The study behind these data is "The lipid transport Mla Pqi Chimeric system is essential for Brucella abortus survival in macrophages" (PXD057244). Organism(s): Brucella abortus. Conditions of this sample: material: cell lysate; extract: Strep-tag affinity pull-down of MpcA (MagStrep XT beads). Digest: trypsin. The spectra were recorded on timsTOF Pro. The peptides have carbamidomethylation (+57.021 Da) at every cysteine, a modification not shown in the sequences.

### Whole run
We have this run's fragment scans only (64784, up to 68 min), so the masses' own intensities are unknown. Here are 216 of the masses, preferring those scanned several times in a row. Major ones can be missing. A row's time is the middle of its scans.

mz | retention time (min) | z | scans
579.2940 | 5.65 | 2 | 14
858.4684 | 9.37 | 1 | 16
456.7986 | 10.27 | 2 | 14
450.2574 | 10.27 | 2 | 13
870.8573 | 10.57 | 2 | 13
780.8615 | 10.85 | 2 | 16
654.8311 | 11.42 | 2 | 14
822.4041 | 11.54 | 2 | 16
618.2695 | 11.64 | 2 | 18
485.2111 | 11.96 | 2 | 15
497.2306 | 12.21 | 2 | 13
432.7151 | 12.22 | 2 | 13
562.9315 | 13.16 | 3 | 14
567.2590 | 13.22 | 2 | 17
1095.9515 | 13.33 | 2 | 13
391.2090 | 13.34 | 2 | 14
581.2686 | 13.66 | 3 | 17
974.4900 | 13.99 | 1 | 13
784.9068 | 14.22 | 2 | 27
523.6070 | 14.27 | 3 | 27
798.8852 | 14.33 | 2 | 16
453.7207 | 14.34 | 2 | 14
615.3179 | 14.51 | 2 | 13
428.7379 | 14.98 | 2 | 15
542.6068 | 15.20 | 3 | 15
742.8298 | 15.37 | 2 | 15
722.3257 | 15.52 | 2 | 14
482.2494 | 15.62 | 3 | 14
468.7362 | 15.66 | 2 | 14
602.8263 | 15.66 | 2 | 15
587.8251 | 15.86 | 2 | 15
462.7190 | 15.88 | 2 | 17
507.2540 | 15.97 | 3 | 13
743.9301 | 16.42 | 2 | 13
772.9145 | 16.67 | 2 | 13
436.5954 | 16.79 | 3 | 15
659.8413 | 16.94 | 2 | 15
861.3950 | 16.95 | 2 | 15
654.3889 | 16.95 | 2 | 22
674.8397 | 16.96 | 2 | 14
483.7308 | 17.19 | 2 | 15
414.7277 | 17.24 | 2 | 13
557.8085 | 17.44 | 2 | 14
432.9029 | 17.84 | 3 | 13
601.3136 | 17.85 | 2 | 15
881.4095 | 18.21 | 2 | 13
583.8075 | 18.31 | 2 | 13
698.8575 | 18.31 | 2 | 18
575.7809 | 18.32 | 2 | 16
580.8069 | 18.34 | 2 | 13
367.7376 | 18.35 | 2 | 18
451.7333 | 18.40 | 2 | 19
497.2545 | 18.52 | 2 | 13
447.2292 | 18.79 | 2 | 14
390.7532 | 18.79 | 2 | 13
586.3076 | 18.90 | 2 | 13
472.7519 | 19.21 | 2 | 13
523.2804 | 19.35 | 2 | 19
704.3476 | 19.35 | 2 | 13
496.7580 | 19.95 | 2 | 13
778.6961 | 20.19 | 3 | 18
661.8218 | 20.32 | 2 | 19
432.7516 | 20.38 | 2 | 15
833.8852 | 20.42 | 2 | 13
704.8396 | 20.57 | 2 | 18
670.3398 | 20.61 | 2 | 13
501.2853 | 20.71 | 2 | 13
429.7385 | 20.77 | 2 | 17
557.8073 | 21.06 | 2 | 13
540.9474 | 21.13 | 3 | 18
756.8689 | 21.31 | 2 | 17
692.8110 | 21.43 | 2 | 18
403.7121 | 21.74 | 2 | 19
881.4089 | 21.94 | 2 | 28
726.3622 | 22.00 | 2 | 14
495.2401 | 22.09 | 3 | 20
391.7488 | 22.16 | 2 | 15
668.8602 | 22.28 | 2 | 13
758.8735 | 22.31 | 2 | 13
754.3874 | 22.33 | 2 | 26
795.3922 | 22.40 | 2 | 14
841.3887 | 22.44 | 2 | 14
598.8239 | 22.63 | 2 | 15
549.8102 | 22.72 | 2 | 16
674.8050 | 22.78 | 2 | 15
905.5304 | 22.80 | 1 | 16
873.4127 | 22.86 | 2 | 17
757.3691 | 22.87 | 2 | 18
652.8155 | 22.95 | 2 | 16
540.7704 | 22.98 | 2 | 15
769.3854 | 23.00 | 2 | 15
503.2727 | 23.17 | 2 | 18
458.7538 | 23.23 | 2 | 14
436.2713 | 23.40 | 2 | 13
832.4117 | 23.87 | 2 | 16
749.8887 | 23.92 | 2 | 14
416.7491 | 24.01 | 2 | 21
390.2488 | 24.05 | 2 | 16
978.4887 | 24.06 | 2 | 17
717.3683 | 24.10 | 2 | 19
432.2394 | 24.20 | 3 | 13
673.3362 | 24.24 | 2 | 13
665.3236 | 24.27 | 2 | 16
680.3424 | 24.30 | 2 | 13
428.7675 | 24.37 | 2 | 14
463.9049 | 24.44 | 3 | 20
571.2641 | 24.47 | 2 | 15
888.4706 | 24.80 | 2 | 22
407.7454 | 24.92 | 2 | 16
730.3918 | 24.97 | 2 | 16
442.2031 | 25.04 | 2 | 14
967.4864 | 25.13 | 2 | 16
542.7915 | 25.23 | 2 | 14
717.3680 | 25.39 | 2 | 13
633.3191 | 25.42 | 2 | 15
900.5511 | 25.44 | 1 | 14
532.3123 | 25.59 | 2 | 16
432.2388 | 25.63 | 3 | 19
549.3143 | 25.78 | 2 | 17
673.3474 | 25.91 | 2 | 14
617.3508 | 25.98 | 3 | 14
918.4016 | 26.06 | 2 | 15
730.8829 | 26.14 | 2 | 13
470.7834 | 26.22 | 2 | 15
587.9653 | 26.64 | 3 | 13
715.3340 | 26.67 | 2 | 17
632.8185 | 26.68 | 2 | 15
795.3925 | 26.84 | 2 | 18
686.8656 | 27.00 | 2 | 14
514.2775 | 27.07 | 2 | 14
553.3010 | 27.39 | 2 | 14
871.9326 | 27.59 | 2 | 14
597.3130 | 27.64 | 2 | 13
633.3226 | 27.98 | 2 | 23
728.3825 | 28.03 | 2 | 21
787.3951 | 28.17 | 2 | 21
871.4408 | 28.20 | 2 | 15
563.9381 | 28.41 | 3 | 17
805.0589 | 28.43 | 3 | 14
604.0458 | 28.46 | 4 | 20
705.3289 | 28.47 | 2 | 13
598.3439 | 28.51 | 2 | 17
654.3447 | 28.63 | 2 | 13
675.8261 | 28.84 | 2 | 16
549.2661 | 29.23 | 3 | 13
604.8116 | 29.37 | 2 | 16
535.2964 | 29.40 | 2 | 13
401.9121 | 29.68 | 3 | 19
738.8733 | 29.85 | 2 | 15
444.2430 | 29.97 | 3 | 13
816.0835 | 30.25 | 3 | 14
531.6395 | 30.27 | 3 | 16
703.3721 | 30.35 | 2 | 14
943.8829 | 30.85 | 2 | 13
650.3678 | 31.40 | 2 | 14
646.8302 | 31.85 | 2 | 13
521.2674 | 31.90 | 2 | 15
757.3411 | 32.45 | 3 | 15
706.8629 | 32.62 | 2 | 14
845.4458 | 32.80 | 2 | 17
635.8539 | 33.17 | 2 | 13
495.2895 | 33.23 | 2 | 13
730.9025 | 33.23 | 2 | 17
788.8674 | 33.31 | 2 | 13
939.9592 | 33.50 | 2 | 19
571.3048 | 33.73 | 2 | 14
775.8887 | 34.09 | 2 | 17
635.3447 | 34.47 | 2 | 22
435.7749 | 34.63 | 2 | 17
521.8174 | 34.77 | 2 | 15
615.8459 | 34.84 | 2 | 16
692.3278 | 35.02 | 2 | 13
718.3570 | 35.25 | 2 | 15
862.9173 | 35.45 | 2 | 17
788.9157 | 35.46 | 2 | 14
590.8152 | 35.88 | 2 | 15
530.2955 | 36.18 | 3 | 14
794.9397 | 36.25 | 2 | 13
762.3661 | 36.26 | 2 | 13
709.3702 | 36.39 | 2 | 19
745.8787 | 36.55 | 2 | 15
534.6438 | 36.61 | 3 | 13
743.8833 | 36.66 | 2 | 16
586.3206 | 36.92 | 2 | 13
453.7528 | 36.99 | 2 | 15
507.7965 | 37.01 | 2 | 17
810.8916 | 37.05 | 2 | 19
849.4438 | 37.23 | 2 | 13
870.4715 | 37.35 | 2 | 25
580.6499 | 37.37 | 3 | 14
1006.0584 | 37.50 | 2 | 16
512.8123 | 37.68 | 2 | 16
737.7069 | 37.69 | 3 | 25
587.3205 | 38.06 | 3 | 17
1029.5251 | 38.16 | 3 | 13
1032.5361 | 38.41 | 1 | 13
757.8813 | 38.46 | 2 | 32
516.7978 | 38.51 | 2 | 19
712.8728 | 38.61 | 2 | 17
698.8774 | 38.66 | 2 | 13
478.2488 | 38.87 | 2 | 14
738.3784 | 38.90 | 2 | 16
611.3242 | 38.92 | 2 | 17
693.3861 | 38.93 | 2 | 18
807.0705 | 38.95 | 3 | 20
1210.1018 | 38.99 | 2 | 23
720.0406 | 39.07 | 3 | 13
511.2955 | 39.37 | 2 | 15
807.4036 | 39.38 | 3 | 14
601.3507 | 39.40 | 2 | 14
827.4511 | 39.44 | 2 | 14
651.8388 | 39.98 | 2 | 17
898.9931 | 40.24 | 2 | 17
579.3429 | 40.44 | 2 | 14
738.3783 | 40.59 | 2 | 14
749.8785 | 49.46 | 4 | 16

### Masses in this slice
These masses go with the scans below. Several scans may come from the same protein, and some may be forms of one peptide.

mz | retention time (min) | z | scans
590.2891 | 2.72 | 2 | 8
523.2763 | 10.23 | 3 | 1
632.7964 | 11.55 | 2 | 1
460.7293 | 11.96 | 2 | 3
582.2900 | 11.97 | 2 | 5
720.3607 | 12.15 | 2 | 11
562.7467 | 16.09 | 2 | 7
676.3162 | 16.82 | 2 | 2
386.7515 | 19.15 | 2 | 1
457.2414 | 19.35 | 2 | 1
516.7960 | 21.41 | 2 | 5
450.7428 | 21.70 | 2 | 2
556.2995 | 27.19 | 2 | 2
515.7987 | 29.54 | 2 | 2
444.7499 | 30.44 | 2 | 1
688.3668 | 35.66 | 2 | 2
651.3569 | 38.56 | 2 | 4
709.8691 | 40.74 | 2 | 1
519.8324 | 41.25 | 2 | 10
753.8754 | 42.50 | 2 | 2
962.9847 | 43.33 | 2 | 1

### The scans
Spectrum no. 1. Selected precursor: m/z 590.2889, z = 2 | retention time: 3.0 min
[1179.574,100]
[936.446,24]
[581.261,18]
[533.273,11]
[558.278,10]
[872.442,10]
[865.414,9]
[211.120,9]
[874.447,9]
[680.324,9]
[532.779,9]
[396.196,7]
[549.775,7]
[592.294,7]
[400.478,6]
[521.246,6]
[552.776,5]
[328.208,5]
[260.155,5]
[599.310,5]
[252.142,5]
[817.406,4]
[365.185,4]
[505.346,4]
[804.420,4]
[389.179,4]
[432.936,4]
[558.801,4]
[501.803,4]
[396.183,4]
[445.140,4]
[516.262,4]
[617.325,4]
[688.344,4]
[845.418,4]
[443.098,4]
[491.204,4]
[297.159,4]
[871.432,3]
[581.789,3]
Peak identities:
1179.574 → p
936.446 → y9
581.261 → y5
872.442 → y9-CH4SO
865.414 → y8
680.324 → y6
532.779 → y10 2+
599.310 → b6
365.185 → y3
396.183 → y7-NH3 2+
297.159 → b3-H2O
ID: DKAGQVTDM[Oxidation]AK
Match confidence: firm, 99%
Protein: Tellurite resistance TerB family protein (BruAb1_0886, Q57DN3)

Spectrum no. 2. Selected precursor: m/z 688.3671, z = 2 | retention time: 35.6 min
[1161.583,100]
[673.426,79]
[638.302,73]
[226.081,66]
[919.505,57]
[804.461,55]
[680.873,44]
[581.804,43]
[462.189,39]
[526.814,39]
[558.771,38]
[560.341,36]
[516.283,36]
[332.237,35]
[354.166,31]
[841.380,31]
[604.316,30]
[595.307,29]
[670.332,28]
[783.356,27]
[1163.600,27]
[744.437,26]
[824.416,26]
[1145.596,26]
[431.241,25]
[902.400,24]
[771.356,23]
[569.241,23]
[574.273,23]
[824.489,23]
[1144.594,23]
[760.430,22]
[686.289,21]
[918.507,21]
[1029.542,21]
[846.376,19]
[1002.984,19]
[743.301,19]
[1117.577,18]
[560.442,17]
Peak identities:
1161.583 → y11
673.426 → y7
804.461 → y8
560.341 → y6
686.289 → b6-NH3
918.507 → y9
1029.542 → y10-NH3
ID: TIDQNMLASAALK
Match confidence: good, 90%
Protein: Sugar isomerase, KpsF/GutQ (BruAb2_0073, Q57A10)

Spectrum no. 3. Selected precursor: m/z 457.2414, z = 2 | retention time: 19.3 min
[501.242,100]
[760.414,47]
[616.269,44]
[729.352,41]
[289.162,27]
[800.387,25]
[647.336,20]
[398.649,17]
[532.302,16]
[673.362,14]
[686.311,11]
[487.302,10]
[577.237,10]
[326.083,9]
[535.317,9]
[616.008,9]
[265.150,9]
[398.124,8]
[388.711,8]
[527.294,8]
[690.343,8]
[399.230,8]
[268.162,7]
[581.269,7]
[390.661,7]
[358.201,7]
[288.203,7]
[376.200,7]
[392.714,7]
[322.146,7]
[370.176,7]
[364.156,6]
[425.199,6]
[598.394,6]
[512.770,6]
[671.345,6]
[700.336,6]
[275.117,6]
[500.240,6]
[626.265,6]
Peak identities:
501.242 → y4
616.269 → y5
729.352 → y6
289.162 → y2
800.387 → y7
ID: LAIDPDNR
Match confidence: firm, 99%
Protein: Tellurite resistance TerB family protein (BruAb1_0886, Q57DN3)

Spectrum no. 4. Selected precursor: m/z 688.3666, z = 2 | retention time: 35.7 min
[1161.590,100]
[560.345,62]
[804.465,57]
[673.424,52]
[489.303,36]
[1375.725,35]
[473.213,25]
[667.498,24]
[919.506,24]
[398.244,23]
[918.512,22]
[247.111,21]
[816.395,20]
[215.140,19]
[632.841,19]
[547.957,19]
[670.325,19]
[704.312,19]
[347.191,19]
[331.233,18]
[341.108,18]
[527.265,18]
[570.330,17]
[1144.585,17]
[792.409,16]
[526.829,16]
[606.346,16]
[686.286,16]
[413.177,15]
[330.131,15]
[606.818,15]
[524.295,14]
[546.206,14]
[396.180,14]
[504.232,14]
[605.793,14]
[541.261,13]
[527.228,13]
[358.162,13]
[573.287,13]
Same precursor as scan 2 and at about the same time. Shared peaks include that scan's y6, y7, y8, y9 and y11.
Peak identities:
1161.590 → y11
560.345 → y6
804.465 → y8
673.424 → y7
489.303 → y5
1375.725 → p
918.512 → y9
816.395 → b7
215.140 → b2
331.233 → y3
1144.585 → y11-NH3
686.286 → b6-NH3
ID: TIDQNMLASAALK
Match confidence: firm, 99%
Protein: Sugar isomerase, KpsF/GutQ (BruAb2_0073, Q57A10)

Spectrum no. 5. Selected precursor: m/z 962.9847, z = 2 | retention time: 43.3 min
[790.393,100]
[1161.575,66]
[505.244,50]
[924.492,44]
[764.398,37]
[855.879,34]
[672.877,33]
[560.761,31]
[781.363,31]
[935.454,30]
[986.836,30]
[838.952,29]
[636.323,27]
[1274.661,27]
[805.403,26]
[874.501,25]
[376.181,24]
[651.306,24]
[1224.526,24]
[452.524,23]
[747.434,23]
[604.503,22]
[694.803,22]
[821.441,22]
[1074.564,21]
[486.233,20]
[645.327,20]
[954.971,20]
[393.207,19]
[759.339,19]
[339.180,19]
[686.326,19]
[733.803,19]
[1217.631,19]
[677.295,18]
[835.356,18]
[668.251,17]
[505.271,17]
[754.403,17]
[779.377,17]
Peak identities:
790.393 → y8
1161.575 → y12
764.398 → b6
636.323 → y6
1274.661 → y13
376.181 → b3
651.306 → b5
486.233 → b4-H2O
505.271 → y5
ID: FLDQFLGSQVPGMSGSVR
Match confidence: good, 90%
Protein: Tellurite resistance TerB family protein (BruAb1_0886, Q57DN3)

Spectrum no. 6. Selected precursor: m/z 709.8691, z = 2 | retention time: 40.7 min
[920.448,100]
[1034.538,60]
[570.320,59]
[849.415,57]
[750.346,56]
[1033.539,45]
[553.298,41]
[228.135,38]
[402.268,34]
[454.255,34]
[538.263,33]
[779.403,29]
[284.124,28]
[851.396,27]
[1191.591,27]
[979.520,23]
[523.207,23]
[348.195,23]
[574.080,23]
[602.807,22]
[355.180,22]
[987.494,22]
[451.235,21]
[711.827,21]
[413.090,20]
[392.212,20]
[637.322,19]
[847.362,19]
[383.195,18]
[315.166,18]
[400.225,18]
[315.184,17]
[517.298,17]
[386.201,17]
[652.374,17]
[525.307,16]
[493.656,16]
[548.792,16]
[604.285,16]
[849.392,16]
Peak identities:
920.448 → y8
570.320 → b6
849.415 → y7
750.346 → y6
1033.539 → y9
553.298 → b6-NH3
228.135 → b2
1191.591 → y11
315.166 → b3
386.201 → b4
652.374 → b7-NH3
ID: NLSALAVDDIMTR
Match confidence: firm, 99%
Protein: Sugar isomerase, KpsF/GutQ (BruAb2_0073, Q57A10)

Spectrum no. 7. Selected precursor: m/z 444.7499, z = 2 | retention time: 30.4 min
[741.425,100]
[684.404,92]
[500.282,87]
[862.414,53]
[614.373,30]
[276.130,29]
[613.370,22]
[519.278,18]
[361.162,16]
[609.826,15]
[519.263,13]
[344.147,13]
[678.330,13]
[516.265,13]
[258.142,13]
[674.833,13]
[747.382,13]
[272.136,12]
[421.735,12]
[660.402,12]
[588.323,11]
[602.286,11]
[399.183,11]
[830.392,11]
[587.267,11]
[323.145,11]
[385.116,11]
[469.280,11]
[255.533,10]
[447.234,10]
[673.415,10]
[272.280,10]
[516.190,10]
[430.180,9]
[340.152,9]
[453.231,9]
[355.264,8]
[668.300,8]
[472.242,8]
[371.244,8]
Peak identities:
741.425 → y7
684.404 → y6
500.282 → y4
276.130 → b3
613.370 → y5
371.244 → y3
ID: FGALEVPR
Match confidence: firm, 99%
Protein: Leucyl/phenylalanyl-tRNA--protein transferase (aat, Q57DK4)

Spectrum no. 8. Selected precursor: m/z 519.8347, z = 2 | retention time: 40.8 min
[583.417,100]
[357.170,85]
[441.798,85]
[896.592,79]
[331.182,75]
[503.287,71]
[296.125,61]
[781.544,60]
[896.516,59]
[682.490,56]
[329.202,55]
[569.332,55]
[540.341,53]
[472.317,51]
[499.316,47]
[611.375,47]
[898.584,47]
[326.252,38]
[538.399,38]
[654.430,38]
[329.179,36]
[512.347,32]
Peak identities:
583.417 → y5
357.170 → b4
896.592 → y8
781.544 → y7
682.490 → y6
569.332 → b6
ID: AADVVLLLPK
Match confidence: firm, 99%
Protein: Sugar isomerase, KpsF/GutQ (BruAb2_0073, Q57A10)

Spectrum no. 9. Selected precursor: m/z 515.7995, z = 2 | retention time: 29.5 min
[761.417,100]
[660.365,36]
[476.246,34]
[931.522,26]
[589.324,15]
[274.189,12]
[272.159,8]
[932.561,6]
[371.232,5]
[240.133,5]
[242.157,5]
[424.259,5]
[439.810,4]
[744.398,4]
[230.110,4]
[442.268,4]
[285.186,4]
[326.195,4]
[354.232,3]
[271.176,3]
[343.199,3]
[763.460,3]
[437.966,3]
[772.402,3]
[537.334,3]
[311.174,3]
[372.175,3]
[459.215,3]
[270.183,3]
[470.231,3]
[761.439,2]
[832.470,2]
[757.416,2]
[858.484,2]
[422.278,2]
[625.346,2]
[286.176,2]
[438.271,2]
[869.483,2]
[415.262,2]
Peak identities:
761.417 → y7
660.365 → y6
476.246 → y4
931.522 → y9
589.324 → y5
274.189 → y2
272.159 → GIT internal
371.232 → b4
424.259 → b5-H2O
744.398 → y7-NH3
442.268 → b5
343.199 → GITA internal
537.334 → b6-H2O
459.215 → y4-NH3
270.183 → b3
757.416 → b8
286.176 → ITA internal
ID: VGITAISDVR
Match confidence: firm, 99%
Protein: Cytoplasmic protein (BruAb1_0723, Q57E36)

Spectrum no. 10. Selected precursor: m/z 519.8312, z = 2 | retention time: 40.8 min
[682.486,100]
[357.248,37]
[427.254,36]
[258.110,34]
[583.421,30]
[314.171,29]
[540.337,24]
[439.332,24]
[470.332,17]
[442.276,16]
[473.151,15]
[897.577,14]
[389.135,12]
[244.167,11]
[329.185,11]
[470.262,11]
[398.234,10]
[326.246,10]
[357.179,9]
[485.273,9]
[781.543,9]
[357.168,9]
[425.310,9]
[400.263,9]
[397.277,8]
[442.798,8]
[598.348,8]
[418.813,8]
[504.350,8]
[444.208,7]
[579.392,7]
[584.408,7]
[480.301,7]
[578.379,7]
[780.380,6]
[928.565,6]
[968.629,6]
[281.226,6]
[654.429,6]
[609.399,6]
The same precursor as scan 8 and at about the same time. The peaks in common include scan 8's b4, y5, y6 and y7.
Peak identities:
682.486 → y6
357.248 → y3
427.254 → DVVL internal
258.110 → b3
583.421 → y5
314.171 → DVV internal
439.332 → VLLL internal
470.332 → y4
244.167 → y2
329.185 → a4
326.246 → VLL internal
357.179 → b4
781.543 → y7
425.310 → VVLL internal
ID: AADVVLLLPK
Match confidence: firm, 99%
Protein: Sugar isomerase, KpsF/GutQ (BruAb2_0073, Q57A10)

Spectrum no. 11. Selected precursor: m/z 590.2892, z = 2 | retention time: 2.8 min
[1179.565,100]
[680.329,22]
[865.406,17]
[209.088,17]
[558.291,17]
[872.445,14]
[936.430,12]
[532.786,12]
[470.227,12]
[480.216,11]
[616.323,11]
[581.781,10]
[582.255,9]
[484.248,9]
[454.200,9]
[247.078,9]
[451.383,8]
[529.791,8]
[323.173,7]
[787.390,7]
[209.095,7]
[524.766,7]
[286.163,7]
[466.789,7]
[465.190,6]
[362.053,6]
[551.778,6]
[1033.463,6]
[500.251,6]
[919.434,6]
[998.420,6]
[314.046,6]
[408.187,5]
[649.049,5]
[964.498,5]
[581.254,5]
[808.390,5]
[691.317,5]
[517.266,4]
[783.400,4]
The same precursor as scan 1 and at about the same time. The peaks in common include that scan's y5, y6, y8 and y9.
Peak identities:
1179.565 → p
680.329 → y6
865.406 → y8
558.291 → p-CH4SO 2+
872.445 → y9-CH4SO
936.430 → y9
480.216 → y4
581.781 → p-NH3 2+
1033.463 → b10
500.251 → b5
919.434 → y9-NH3
581.254 → y5
808.390 → y7
517.266 → y5-CH4SO
ID: DKAGQVTDM[Oxidation]AK
Match confidence: firm, 99%
Protein: Tellurite resistance TerB family protein (BruAb1_0886, Q57DN3)

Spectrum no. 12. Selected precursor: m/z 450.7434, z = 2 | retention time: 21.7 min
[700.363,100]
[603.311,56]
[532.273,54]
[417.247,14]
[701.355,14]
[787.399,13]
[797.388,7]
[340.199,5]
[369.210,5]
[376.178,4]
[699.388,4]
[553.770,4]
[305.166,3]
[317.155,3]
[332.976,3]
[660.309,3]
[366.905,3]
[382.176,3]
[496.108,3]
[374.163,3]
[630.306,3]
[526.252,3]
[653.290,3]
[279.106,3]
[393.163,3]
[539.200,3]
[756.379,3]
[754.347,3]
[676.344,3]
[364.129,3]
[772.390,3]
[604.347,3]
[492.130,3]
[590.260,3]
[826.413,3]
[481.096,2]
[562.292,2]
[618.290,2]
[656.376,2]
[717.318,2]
Peak identities:
700.363 → y6
603.311 → y5
532.273 → y4
417.247 → y3
787.399 → y7
369.210 → b4
526.252 → PADIE internal
ID: LSPADIER
Match confidence: firm, 99%
Protein: Cytoplasmic protein (BruAb1_0723, Q57E36)

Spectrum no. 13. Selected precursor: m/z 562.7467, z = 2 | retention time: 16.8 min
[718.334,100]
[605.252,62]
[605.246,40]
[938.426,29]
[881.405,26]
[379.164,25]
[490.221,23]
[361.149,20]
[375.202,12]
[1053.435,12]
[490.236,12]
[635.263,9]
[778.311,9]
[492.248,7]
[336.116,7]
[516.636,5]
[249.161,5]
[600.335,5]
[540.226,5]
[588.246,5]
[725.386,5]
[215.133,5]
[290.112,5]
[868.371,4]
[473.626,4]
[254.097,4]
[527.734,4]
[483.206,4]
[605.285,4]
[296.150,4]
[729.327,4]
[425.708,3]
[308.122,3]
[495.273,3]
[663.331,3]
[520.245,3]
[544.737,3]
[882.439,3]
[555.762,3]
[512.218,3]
Peak identities:
718.334 → y6
605.252 → y5
938.426 → y8
881.405 → y7
490.221 → y4
375.202 → y3
1053.435 → y9
635.263 → b6
492.248 → a5
336.116 → DGY internal
520.245 → b5
ID: ADGYIDDAER
Match confidence: firm, 99%
Protein: Tellurite resistance TerB family protein (BruAb1_0886, Q57DN3)

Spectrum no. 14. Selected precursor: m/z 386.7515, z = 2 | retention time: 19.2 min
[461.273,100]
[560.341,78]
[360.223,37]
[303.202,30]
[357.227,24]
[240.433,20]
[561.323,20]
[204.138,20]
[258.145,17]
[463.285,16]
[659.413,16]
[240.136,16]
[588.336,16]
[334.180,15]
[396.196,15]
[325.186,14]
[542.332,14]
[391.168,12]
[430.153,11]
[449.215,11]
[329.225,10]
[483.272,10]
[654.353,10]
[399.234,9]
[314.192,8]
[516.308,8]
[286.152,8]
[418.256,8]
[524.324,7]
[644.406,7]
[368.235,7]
Peak identities:
461.273 → y5
560.341 → y6
360.223 → y4
303.202 → y3
204.138 → y2
258.145 → VTG internal
659.413 → y7
240.136 → VTG-H2O internal
542.332 → y6-H2O
ID: LVVTGVGK
Match confidence: firm, 99%
Protein: Sugar isomerase, KpsF/GutQ (BruAb2_0073, Q57A10)

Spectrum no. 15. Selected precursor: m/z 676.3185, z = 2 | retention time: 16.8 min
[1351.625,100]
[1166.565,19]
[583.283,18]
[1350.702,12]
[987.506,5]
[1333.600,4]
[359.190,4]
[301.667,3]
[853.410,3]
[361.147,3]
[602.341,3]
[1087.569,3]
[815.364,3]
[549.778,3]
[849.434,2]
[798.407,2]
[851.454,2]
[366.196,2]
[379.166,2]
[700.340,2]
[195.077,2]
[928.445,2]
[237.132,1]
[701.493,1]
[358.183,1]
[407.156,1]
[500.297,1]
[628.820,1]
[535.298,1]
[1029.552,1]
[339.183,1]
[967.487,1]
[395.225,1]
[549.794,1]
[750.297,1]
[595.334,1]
Peak identities:
1351.625 → p
583.283 → y10 2+
359.190 → y6 2+
602.341 → y5
815.364 → y7-NH3
700.340 → y6-NH3
928.445 → y8-NH3
407.156 → b4
750.297 → b7
ID: ADGYIDDAERAR
Match confidence: good, 90%
Protein: Tellurite resistance TerB family protein (BruAb1_0886, Q57DN3)

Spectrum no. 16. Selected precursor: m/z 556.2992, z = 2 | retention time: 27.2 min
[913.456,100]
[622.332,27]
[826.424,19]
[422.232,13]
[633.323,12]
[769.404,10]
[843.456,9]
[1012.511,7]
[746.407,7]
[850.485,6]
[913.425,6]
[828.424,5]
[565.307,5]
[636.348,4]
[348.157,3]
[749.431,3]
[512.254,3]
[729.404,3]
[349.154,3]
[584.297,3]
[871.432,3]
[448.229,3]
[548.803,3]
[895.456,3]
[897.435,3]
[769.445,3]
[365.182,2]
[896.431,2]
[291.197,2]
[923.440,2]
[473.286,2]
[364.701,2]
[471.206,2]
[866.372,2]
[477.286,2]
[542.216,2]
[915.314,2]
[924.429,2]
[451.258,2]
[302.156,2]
Peak identities:
913.456 → y8
622.332 → y5
826.424 → y7
769.404 → y6
1012.511 → y9
565.307 → y4
349.154 → GYQ internal
448.229 → y8-H2O 2+
895.456 → y8-H2O
897.435 → y8-NH3 isotope
896.431 → y8-NH3
ID: VVSGFGYQVR
Match confidence: firm, 99%
Protein: Cytoplasmic protein (BruAb1_0723, Q57E36)

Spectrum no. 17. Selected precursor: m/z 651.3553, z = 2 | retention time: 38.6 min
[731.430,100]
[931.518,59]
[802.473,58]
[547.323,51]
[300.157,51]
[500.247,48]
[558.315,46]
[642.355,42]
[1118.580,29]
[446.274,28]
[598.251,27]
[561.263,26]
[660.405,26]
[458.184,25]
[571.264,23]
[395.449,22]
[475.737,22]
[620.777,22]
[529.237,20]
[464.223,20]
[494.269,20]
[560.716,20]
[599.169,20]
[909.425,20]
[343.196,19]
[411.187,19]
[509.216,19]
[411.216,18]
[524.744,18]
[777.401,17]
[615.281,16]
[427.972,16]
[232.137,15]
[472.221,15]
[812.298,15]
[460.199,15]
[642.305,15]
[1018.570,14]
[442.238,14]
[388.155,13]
Peak identities:
731.430 → y7
931.518 → y9
802.473 → y8
547.323 → y5
300.157 → b3
642.355 → p-H2O 2+
446.274 → y4
660.405 → y6
571.264 → b6
642.305 → b7
ID: LADAEAAITSALR
Match confidence: firm, 99%
Protein: Sugar isomerase, KpsF/GutQ (BruAb2_0073, Q57A10)

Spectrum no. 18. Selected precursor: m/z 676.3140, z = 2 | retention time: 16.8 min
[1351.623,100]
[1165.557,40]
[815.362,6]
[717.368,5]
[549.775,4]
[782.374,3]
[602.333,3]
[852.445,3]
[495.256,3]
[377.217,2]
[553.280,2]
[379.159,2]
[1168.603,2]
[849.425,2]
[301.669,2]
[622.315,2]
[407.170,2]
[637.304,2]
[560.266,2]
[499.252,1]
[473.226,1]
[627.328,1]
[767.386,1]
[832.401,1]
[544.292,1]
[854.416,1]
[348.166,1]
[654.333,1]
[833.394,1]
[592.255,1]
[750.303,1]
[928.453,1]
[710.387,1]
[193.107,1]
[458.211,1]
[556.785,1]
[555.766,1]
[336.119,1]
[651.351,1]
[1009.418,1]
Against scan 13, the neutral mass is about 227.13 Da heavier. Moved by the same mass: scan 13's y3 to 602.333 (y5 here), y4 to 717.368 (y6 here), y5 to 832.401 (y7 here), y8 to 1165.557 (y10 here).
Peak identities:
1165.557 → y10
815.362 → y7-NH3
717.368 → y6
602.333 → y5
832.401 → y7
750.303 → b7
928.453 → y8-NH3
336.119 → DGY internal
ID: ADGYIDDAERAR
Match confidence: good, 90%
Protein: Tellurite resistance TerB family protein (BruAb1_0886, Q57DN3)

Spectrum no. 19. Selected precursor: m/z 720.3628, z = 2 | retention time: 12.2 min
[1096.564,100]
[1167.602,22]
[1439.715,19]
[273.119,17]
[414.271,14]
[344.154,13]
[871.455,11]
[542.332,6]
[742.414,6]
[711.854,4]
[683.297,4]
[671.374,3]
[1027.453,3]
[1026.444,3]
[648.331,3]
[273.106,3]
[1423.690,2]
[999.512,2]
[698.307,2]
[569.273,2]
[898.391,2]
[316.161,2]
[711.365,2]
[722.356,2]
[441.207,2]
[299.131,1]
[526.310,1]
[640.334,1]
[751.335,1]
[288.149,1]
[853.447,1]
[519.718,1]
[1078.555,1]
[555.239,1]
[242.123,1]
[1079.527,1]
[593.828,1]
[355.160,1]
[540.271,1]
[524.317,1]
Peak identities:
1096.564 → y10
1167.602 → y11
1439.715 → p
273.119 → b3
414.271 → y4
344.154 → b4
871.455 → y8
542.332 → y5
742.414 → y7
711.854 → p-NH3 2+
683.297 → PQEAEQ internal
671.374 → y6
1027.453 → b10 isotope
1026.444 → b10
648.331 → y12 2+
999.512 → y9
698.307 → b7
569.273 → b6
898.391 → b9
316.161 → a4
711.365 → p-H2O 2+
441.207 → b5
751.335 → b8-H2O
853.447 → y8-H2O
1078.555 → y10-H2O
555.239 → PQEAE internal
1079.527 → y10-NH3
355.160 → PQE internal
540.271 → y10-NH3 2+
ID: SGQAPQEAEQPVAK
Match confidence: firm, 99%
Protein: Tellurite resistance TerB family protein (BruAb1_0886, Q57DN3)

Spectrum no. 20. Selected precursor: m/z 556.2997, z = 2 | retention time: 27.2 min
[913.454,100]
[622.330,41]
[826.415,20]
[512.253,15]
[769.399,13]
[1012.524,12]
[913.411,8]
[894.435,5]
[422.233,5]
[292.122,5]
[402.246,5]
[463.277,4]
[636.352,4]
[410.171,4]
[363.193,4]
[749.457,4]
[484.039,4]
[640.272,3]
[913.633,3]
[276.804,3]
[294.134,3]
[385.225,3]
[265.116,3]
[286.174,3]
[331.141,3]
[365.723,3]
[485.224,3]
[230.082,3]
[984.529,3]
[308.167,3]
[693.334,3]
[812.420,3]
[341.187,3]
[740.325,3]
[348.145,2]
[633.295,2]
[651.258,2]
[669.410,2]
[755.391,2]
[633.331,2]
Same precursor as scan 16 and at about the same time. Recurring here: scan 16's y5, y6, y7, y8 and y9.
Peak identities:
913.454 → y8
622.330 → y5
826.415 → y7
769.399 → y6
1012.524 → y9
402.246 → y3
385.225 → y3-NH3
286.174 → b3
ID: VVSGFGYQVR
Match confidence: firm, 99%
Protein: Cytoplasmic protein (BruAb1_0723, Q57E36)

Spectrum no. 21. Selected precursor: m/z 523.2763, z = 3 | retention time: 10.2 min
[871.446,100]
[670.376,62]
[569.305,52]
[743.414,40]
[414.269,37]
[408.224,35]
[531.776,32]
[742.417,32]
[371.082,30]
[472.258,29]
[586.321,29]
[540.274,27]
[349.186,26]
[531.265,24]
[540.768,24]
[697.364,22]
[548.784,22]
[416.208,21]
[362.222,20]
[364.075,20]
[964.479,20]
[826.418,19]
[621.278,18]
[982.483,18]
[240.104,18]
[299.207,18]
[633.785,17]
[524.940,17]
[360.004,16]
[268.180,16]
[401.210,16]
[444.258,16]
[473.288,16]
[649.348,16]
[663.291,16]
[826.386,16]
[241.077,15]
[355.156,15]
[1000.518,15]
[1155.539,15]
Compared with scan 19, this peptide measures about 128.10 Da heavier. The peaks in common include scan 19's y4, y7 and y8. Shifted by that mass: that scan's b3 to 401.210 (b4 here), b4 to 472.258 (b5 here), b5 to 569.305 (b6 here), b6 to 697.364 (b7 here), b7 to 826.418 (b8 here).
Peak identities:
871.446 → y8
569.305 → b6
414.269 → y4
742.417 → y7
472.258 → b5
540.274 → y10-NH3 2+
349.186 → b7 2+
697.364 → b7
548.784 → y10 2+
826.418 → b8
982.483 → y9-NH3
299.207 → y3-H2O
401.210 → b4
444.258 → a5
ID: KSGQAPQEAEQPVAK
Match confidence: fair, 75%
Alternatives: anything else, speculative, 25%
Protein: Tellurite resistance TerB family protein (BruAb1_0886, Q57DN3), if the peptide is right

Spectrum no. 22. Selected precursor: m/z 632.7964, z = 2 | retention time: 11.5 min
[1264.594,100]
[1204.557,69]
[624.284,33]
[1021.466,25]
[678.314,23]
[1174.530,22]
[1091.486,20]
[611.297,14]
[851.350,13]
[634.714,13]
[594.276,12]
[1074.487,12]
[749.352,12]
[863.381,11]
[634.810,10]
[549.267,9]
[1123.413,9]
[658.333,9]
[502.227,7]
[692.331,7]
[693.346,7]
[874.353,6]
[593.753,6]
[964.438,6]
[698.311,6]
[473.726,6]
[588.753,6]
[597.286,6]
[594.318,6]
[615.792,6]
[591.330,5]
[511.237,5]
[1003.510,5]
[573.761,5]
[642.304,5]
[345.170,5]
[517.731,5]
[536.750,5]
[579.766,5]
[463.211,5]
Peak identities:
1264.594 → p
624.284 → p-NH3 2+
1021.466 → y10
678.314 → y6
1074.487 → y11-H2O
749.352 → y7
863.381 → y8
549.267 → y5
502.227 → y10-H2O 2+
964.438 → y9
698.311 → b8-H2O
473.726 → y9-H2O 2+
588.753 → y12-NH3 2+
597.286 → y12 2+
511.237 → y10 2+
ID: ATAGTNAEMAAEK
Match confidence: firm, 99%
Protein: S4 domain protein (BruAb1_1753, Q57BB3)

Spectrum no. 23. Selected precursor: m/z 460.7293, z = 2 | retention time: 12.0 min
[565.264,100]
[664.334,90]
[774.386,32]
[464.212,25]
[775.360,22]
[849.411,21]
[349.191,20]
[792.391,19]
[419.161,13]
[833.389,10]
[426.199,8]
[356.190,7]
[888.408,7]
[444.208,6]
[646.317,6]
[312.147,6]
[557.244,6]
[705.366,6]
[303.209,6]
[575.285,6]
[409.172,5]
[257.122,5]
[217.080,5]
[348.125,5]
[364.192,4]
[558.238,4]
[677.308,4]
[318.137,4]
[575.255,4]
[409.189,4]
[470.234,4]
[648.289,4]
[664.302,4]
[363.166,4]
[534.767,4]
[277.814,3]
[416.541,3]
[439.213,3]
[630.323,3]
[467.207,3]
Peak identities:
565.264 → y5
664.334 → y6
774.386 → y7-H2O
464.212 → y4
775.360 → y7-NH3
849.411 → y8
349.191 → y3
792.391 → y7
419.161 → TDMA internal
356.190 → b4
444.208 → QVTD internal
646.317 → y6-H2O
257.122 → b3
217.080 → TD internal
348.125 → TDM internal
ID: AGQVTDMAK
Match confidence: firm, 99%
Protein: Tellurite resistance TerB family protein (BruAb1_0886, Q57DN3)

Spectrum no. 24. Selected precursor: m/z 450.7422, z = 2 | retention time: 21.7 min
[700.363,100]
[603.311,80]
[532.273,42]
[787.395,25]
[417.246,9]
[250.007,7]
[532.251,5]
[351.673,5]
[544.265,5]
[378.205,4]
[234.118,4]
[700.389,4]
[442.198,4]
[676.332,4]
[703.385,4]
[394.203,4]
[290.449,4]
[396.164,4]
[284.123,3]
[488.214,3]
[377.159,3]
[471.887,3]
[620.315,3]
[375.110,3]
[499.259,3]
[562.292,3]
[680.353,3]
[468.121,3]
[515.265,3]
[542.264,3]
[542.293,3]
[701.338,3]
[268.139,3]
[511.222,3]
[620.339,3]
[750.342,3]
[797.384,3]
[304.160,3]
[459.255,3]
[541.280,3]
The same precursor as scan 12 and at about the same time. Shared peaks include that scan's y3, y4, y5, y6 and y7.
Peak identities:
700.363 → y6
603.311 → y5
532.273 → y4
787.395 → y7
417.246 → y3
394.203 → y7 2+
284.123 → PAD internal
304.160 → y2
ID: LSPADIER
Match confidence: firm, 99%
Protein: Cytoplasmic protein (BruAb1_0723, Q57E36)

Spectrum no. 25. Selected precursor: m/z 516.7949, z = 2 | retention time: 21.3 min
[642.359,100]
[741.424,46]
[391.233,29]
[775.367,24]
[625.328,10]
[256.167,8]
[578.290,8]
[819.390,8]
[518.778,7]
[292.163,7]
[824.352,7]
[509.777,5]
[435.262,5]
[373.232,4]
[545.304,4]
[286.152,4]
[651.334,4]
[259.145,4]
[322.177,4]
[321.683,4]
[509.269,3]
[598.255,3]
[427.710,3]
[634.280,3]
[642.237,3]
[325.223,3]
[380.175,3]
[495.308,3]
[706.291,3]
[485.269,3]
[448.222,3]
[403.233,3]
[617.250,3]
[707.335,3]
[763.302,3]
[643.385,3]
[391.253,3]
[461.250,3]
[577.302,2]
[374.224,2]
Peak identities:
642.359 → y6
741.424 → y7
391.233 → b3
625.328 → y6-NH3
292.163 → b2
435.262 → y8 2+
286.152 → y2-H2O
321.683 → y6 2+
ID: YKVLAPGER
Match confidence: speculative, 25%
Alternatives: anything else, fair, 75%
Protein: S4 domain protein (BruAb1_1753, Q57BB3), if the peptide is right

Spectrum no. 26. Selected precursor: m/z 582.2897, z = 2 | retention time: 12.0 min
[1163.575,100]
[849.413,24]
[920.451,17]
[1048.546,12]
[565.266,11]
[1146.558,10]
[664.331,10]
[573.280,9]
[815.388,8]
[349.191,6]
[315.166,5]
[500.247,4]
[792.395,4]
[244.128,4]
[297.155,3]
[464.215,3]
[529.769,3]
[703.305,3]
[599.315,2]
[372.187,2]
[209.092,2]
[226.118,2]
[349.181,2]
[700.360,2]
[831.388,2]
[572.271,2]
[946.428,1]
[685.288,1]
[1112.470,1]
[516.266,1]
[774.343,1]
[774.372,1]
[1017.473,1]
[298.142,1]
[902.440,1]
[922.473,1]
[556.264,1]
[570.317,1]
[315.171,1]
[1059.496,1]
Relative to scan 1, the neutral mass is about 16.00 Da lighter. Shared peaks include scan 1's b6. Shifted by that mass: scan 1's y3 to 349.191, y5 to 565.266, y6 to 664.331, y8 to 849.413, y9 to 920.451.
Peak identities:
1163.575 → p
849.413 → y8
920.451 → y9
1048.546 → y10
565.266 → y5
664.331 → y6
573.280 → p-H2O 2+
815.388 → b8
349.191 → y3
315.166 → b3
500.247 → b5
792.395 → y7
244.128 → b2
297.155 → b3-H2O
464.215 → y4
599.315 → b6
372.187 → b4
226.118 → b2-H2O
700.360 → b7
946.428 → b9
516.266 → y10-NH3 2+
774.372 → y7-H2O
1017.473 → b10
298.142 → b3-NH3
902.440 → y9-H2O
ID: DKAGQVTDMAK
Match confidence: firm, 99%
Protein: Tellurite resistance TerB family protein (BruAb1_0886, Q57DN3)

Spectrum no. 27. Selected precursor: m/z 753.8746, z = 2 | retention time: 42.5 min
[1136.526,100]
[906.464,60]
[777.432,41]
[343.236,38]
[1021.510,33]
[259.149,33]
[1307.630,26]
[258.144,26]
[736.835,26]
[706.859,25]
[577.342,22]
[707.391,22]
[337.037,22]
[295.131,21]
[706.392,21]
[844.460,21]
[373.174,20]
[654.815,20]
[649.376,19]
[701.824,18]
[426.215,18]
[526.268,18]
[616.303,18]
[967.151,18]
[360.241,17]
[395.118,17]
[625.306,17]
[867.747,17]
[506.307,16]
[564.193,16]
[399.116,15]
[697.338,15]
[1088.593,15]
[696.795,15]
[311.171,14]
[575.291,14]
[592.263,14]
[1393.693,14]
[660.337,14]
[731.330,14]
Peak identities:
1136.526 → y10
906.464 → y8
777.432 → y7
1021.510 → y9
258.144 → b3
577.342 → y5
706.392 → y6
373.174 → SGLD internal
616.303 → y11-H2O 2+
625.306 → y11 2+
506.307 → y4
697.338 → y13 2+
ID: ISGLDDEAEAFLAR
Match confidence: firm, 99%
Protein: Tellurite resistance TerB family protein (BruAb1_0886, Q57DN3)

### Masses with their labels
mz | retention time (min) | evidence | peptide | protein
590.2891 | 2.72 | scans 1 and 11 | DKAGQVTDM[Oxidation]AK | Tellurite resistance TerB family protein (Q57DN3)
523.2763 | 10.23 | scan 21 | KSGQAPQEAEQPVAK (uncertain) | Tellurite resistance TerB family protein (Q57DN3), if the peptide is right
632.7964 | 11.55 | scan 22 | ATAGTNAEMAAEK | S4 domain protein (Q57BB3)
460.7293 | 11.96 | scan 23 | AGQVTDMAK | Tellurite resistance TerB family protein (Q57DN3)
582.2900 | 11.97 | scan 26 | DKAGQVTDMAK | Tellurite resistance TerB family protein (Q57DN3)
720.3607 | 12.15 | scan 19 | SGQAPQEAEQPVAK | Tellurite resistance TerB family protein (Q57DN3)
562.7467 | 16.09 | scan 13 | ADGYIDDAER | Tellurite resistance TerB family protein (Q57DN3)
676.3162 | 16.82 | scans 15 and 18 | ADGYIDDAERAR | Tellurite resistance TerB family protein (Q57DN3)
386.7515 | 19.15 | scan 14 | LVVTGVGK | Sugar isomerase, KpsF/GutQ (Q57A10)
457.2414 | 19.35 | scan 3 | LAIDPDNR | Tellurite resistance TerB family protein (Q57DN3)
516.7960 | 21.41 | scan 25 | YKVLAPGER (only a guess) | S4 domain protein (Q57BB3), if the peptide is right
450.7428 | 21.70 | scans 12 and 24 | LSPADIER | Cytoplasmic protein (Q57E36)
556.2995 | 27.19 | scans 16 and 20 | VVSGFGYQVR | Cytoplasmic protein (Q57E36)
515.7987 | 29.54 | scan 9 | VGITAISDVR | Cytoplasmic protein (Q57E36)
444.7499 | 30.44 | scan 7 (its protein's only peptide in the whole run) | FGALEVPR | aat (rests on one peptide)
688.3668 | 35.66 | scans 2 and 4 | TIDQNMLASAALK | Sugar isomerase, KpsF/GutQ (Q57A10)
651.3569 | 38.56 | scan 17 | LADAEAAITSALR | Sugar isomerase, KpsF/GutQ (Q57A10)
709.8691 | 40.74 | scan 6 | NLSALAVDDIMTR | Sugar isomerase, KpsF/GutQ (Q57A10)
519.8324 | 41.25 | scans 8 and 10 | AADVVLLLPK | Sugar isomerase, KpsF/GutQ (Q57A10)
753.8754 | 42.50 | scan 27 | ISGLDDEAEAFLAR | Tellurite resistance TerB family protein (Q57DN3)
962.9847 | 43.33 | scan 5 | FLDQFLGSQVPGMSGSVR | Tellurite resistance TerB family protein (Q57DN3)

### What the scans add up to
- Scans 1, 3, 5, 11, 13, 15, 18, 19, 23, 26 and 27: 8 peptides of Tellurite resistance TerB family protein (BruAb1_0886, Q57DN3). These scans cover residues 7-35, 83-96, 135-146, 153-166 and 196-203 of its 235 residues. Scan 21 may belong here too.
- Scans 2, 4, 6, 8, 10, 14 and 17: 5 peptides of Sugar isomerase, KpsF/GutQ (BruAb2_0073, Q57A10). These scans cover residues 10-22, 60-67, 148-157, 272-284 and 288-300 of its 333 residues.
- Scans 9, 12, 16, 20 and 24: 3 peptides of Cytoplasmic protein (BruAb1_0723, Q57E36). These scans cover residues 60-69, 77-86 and 94-101 of its 156 residues.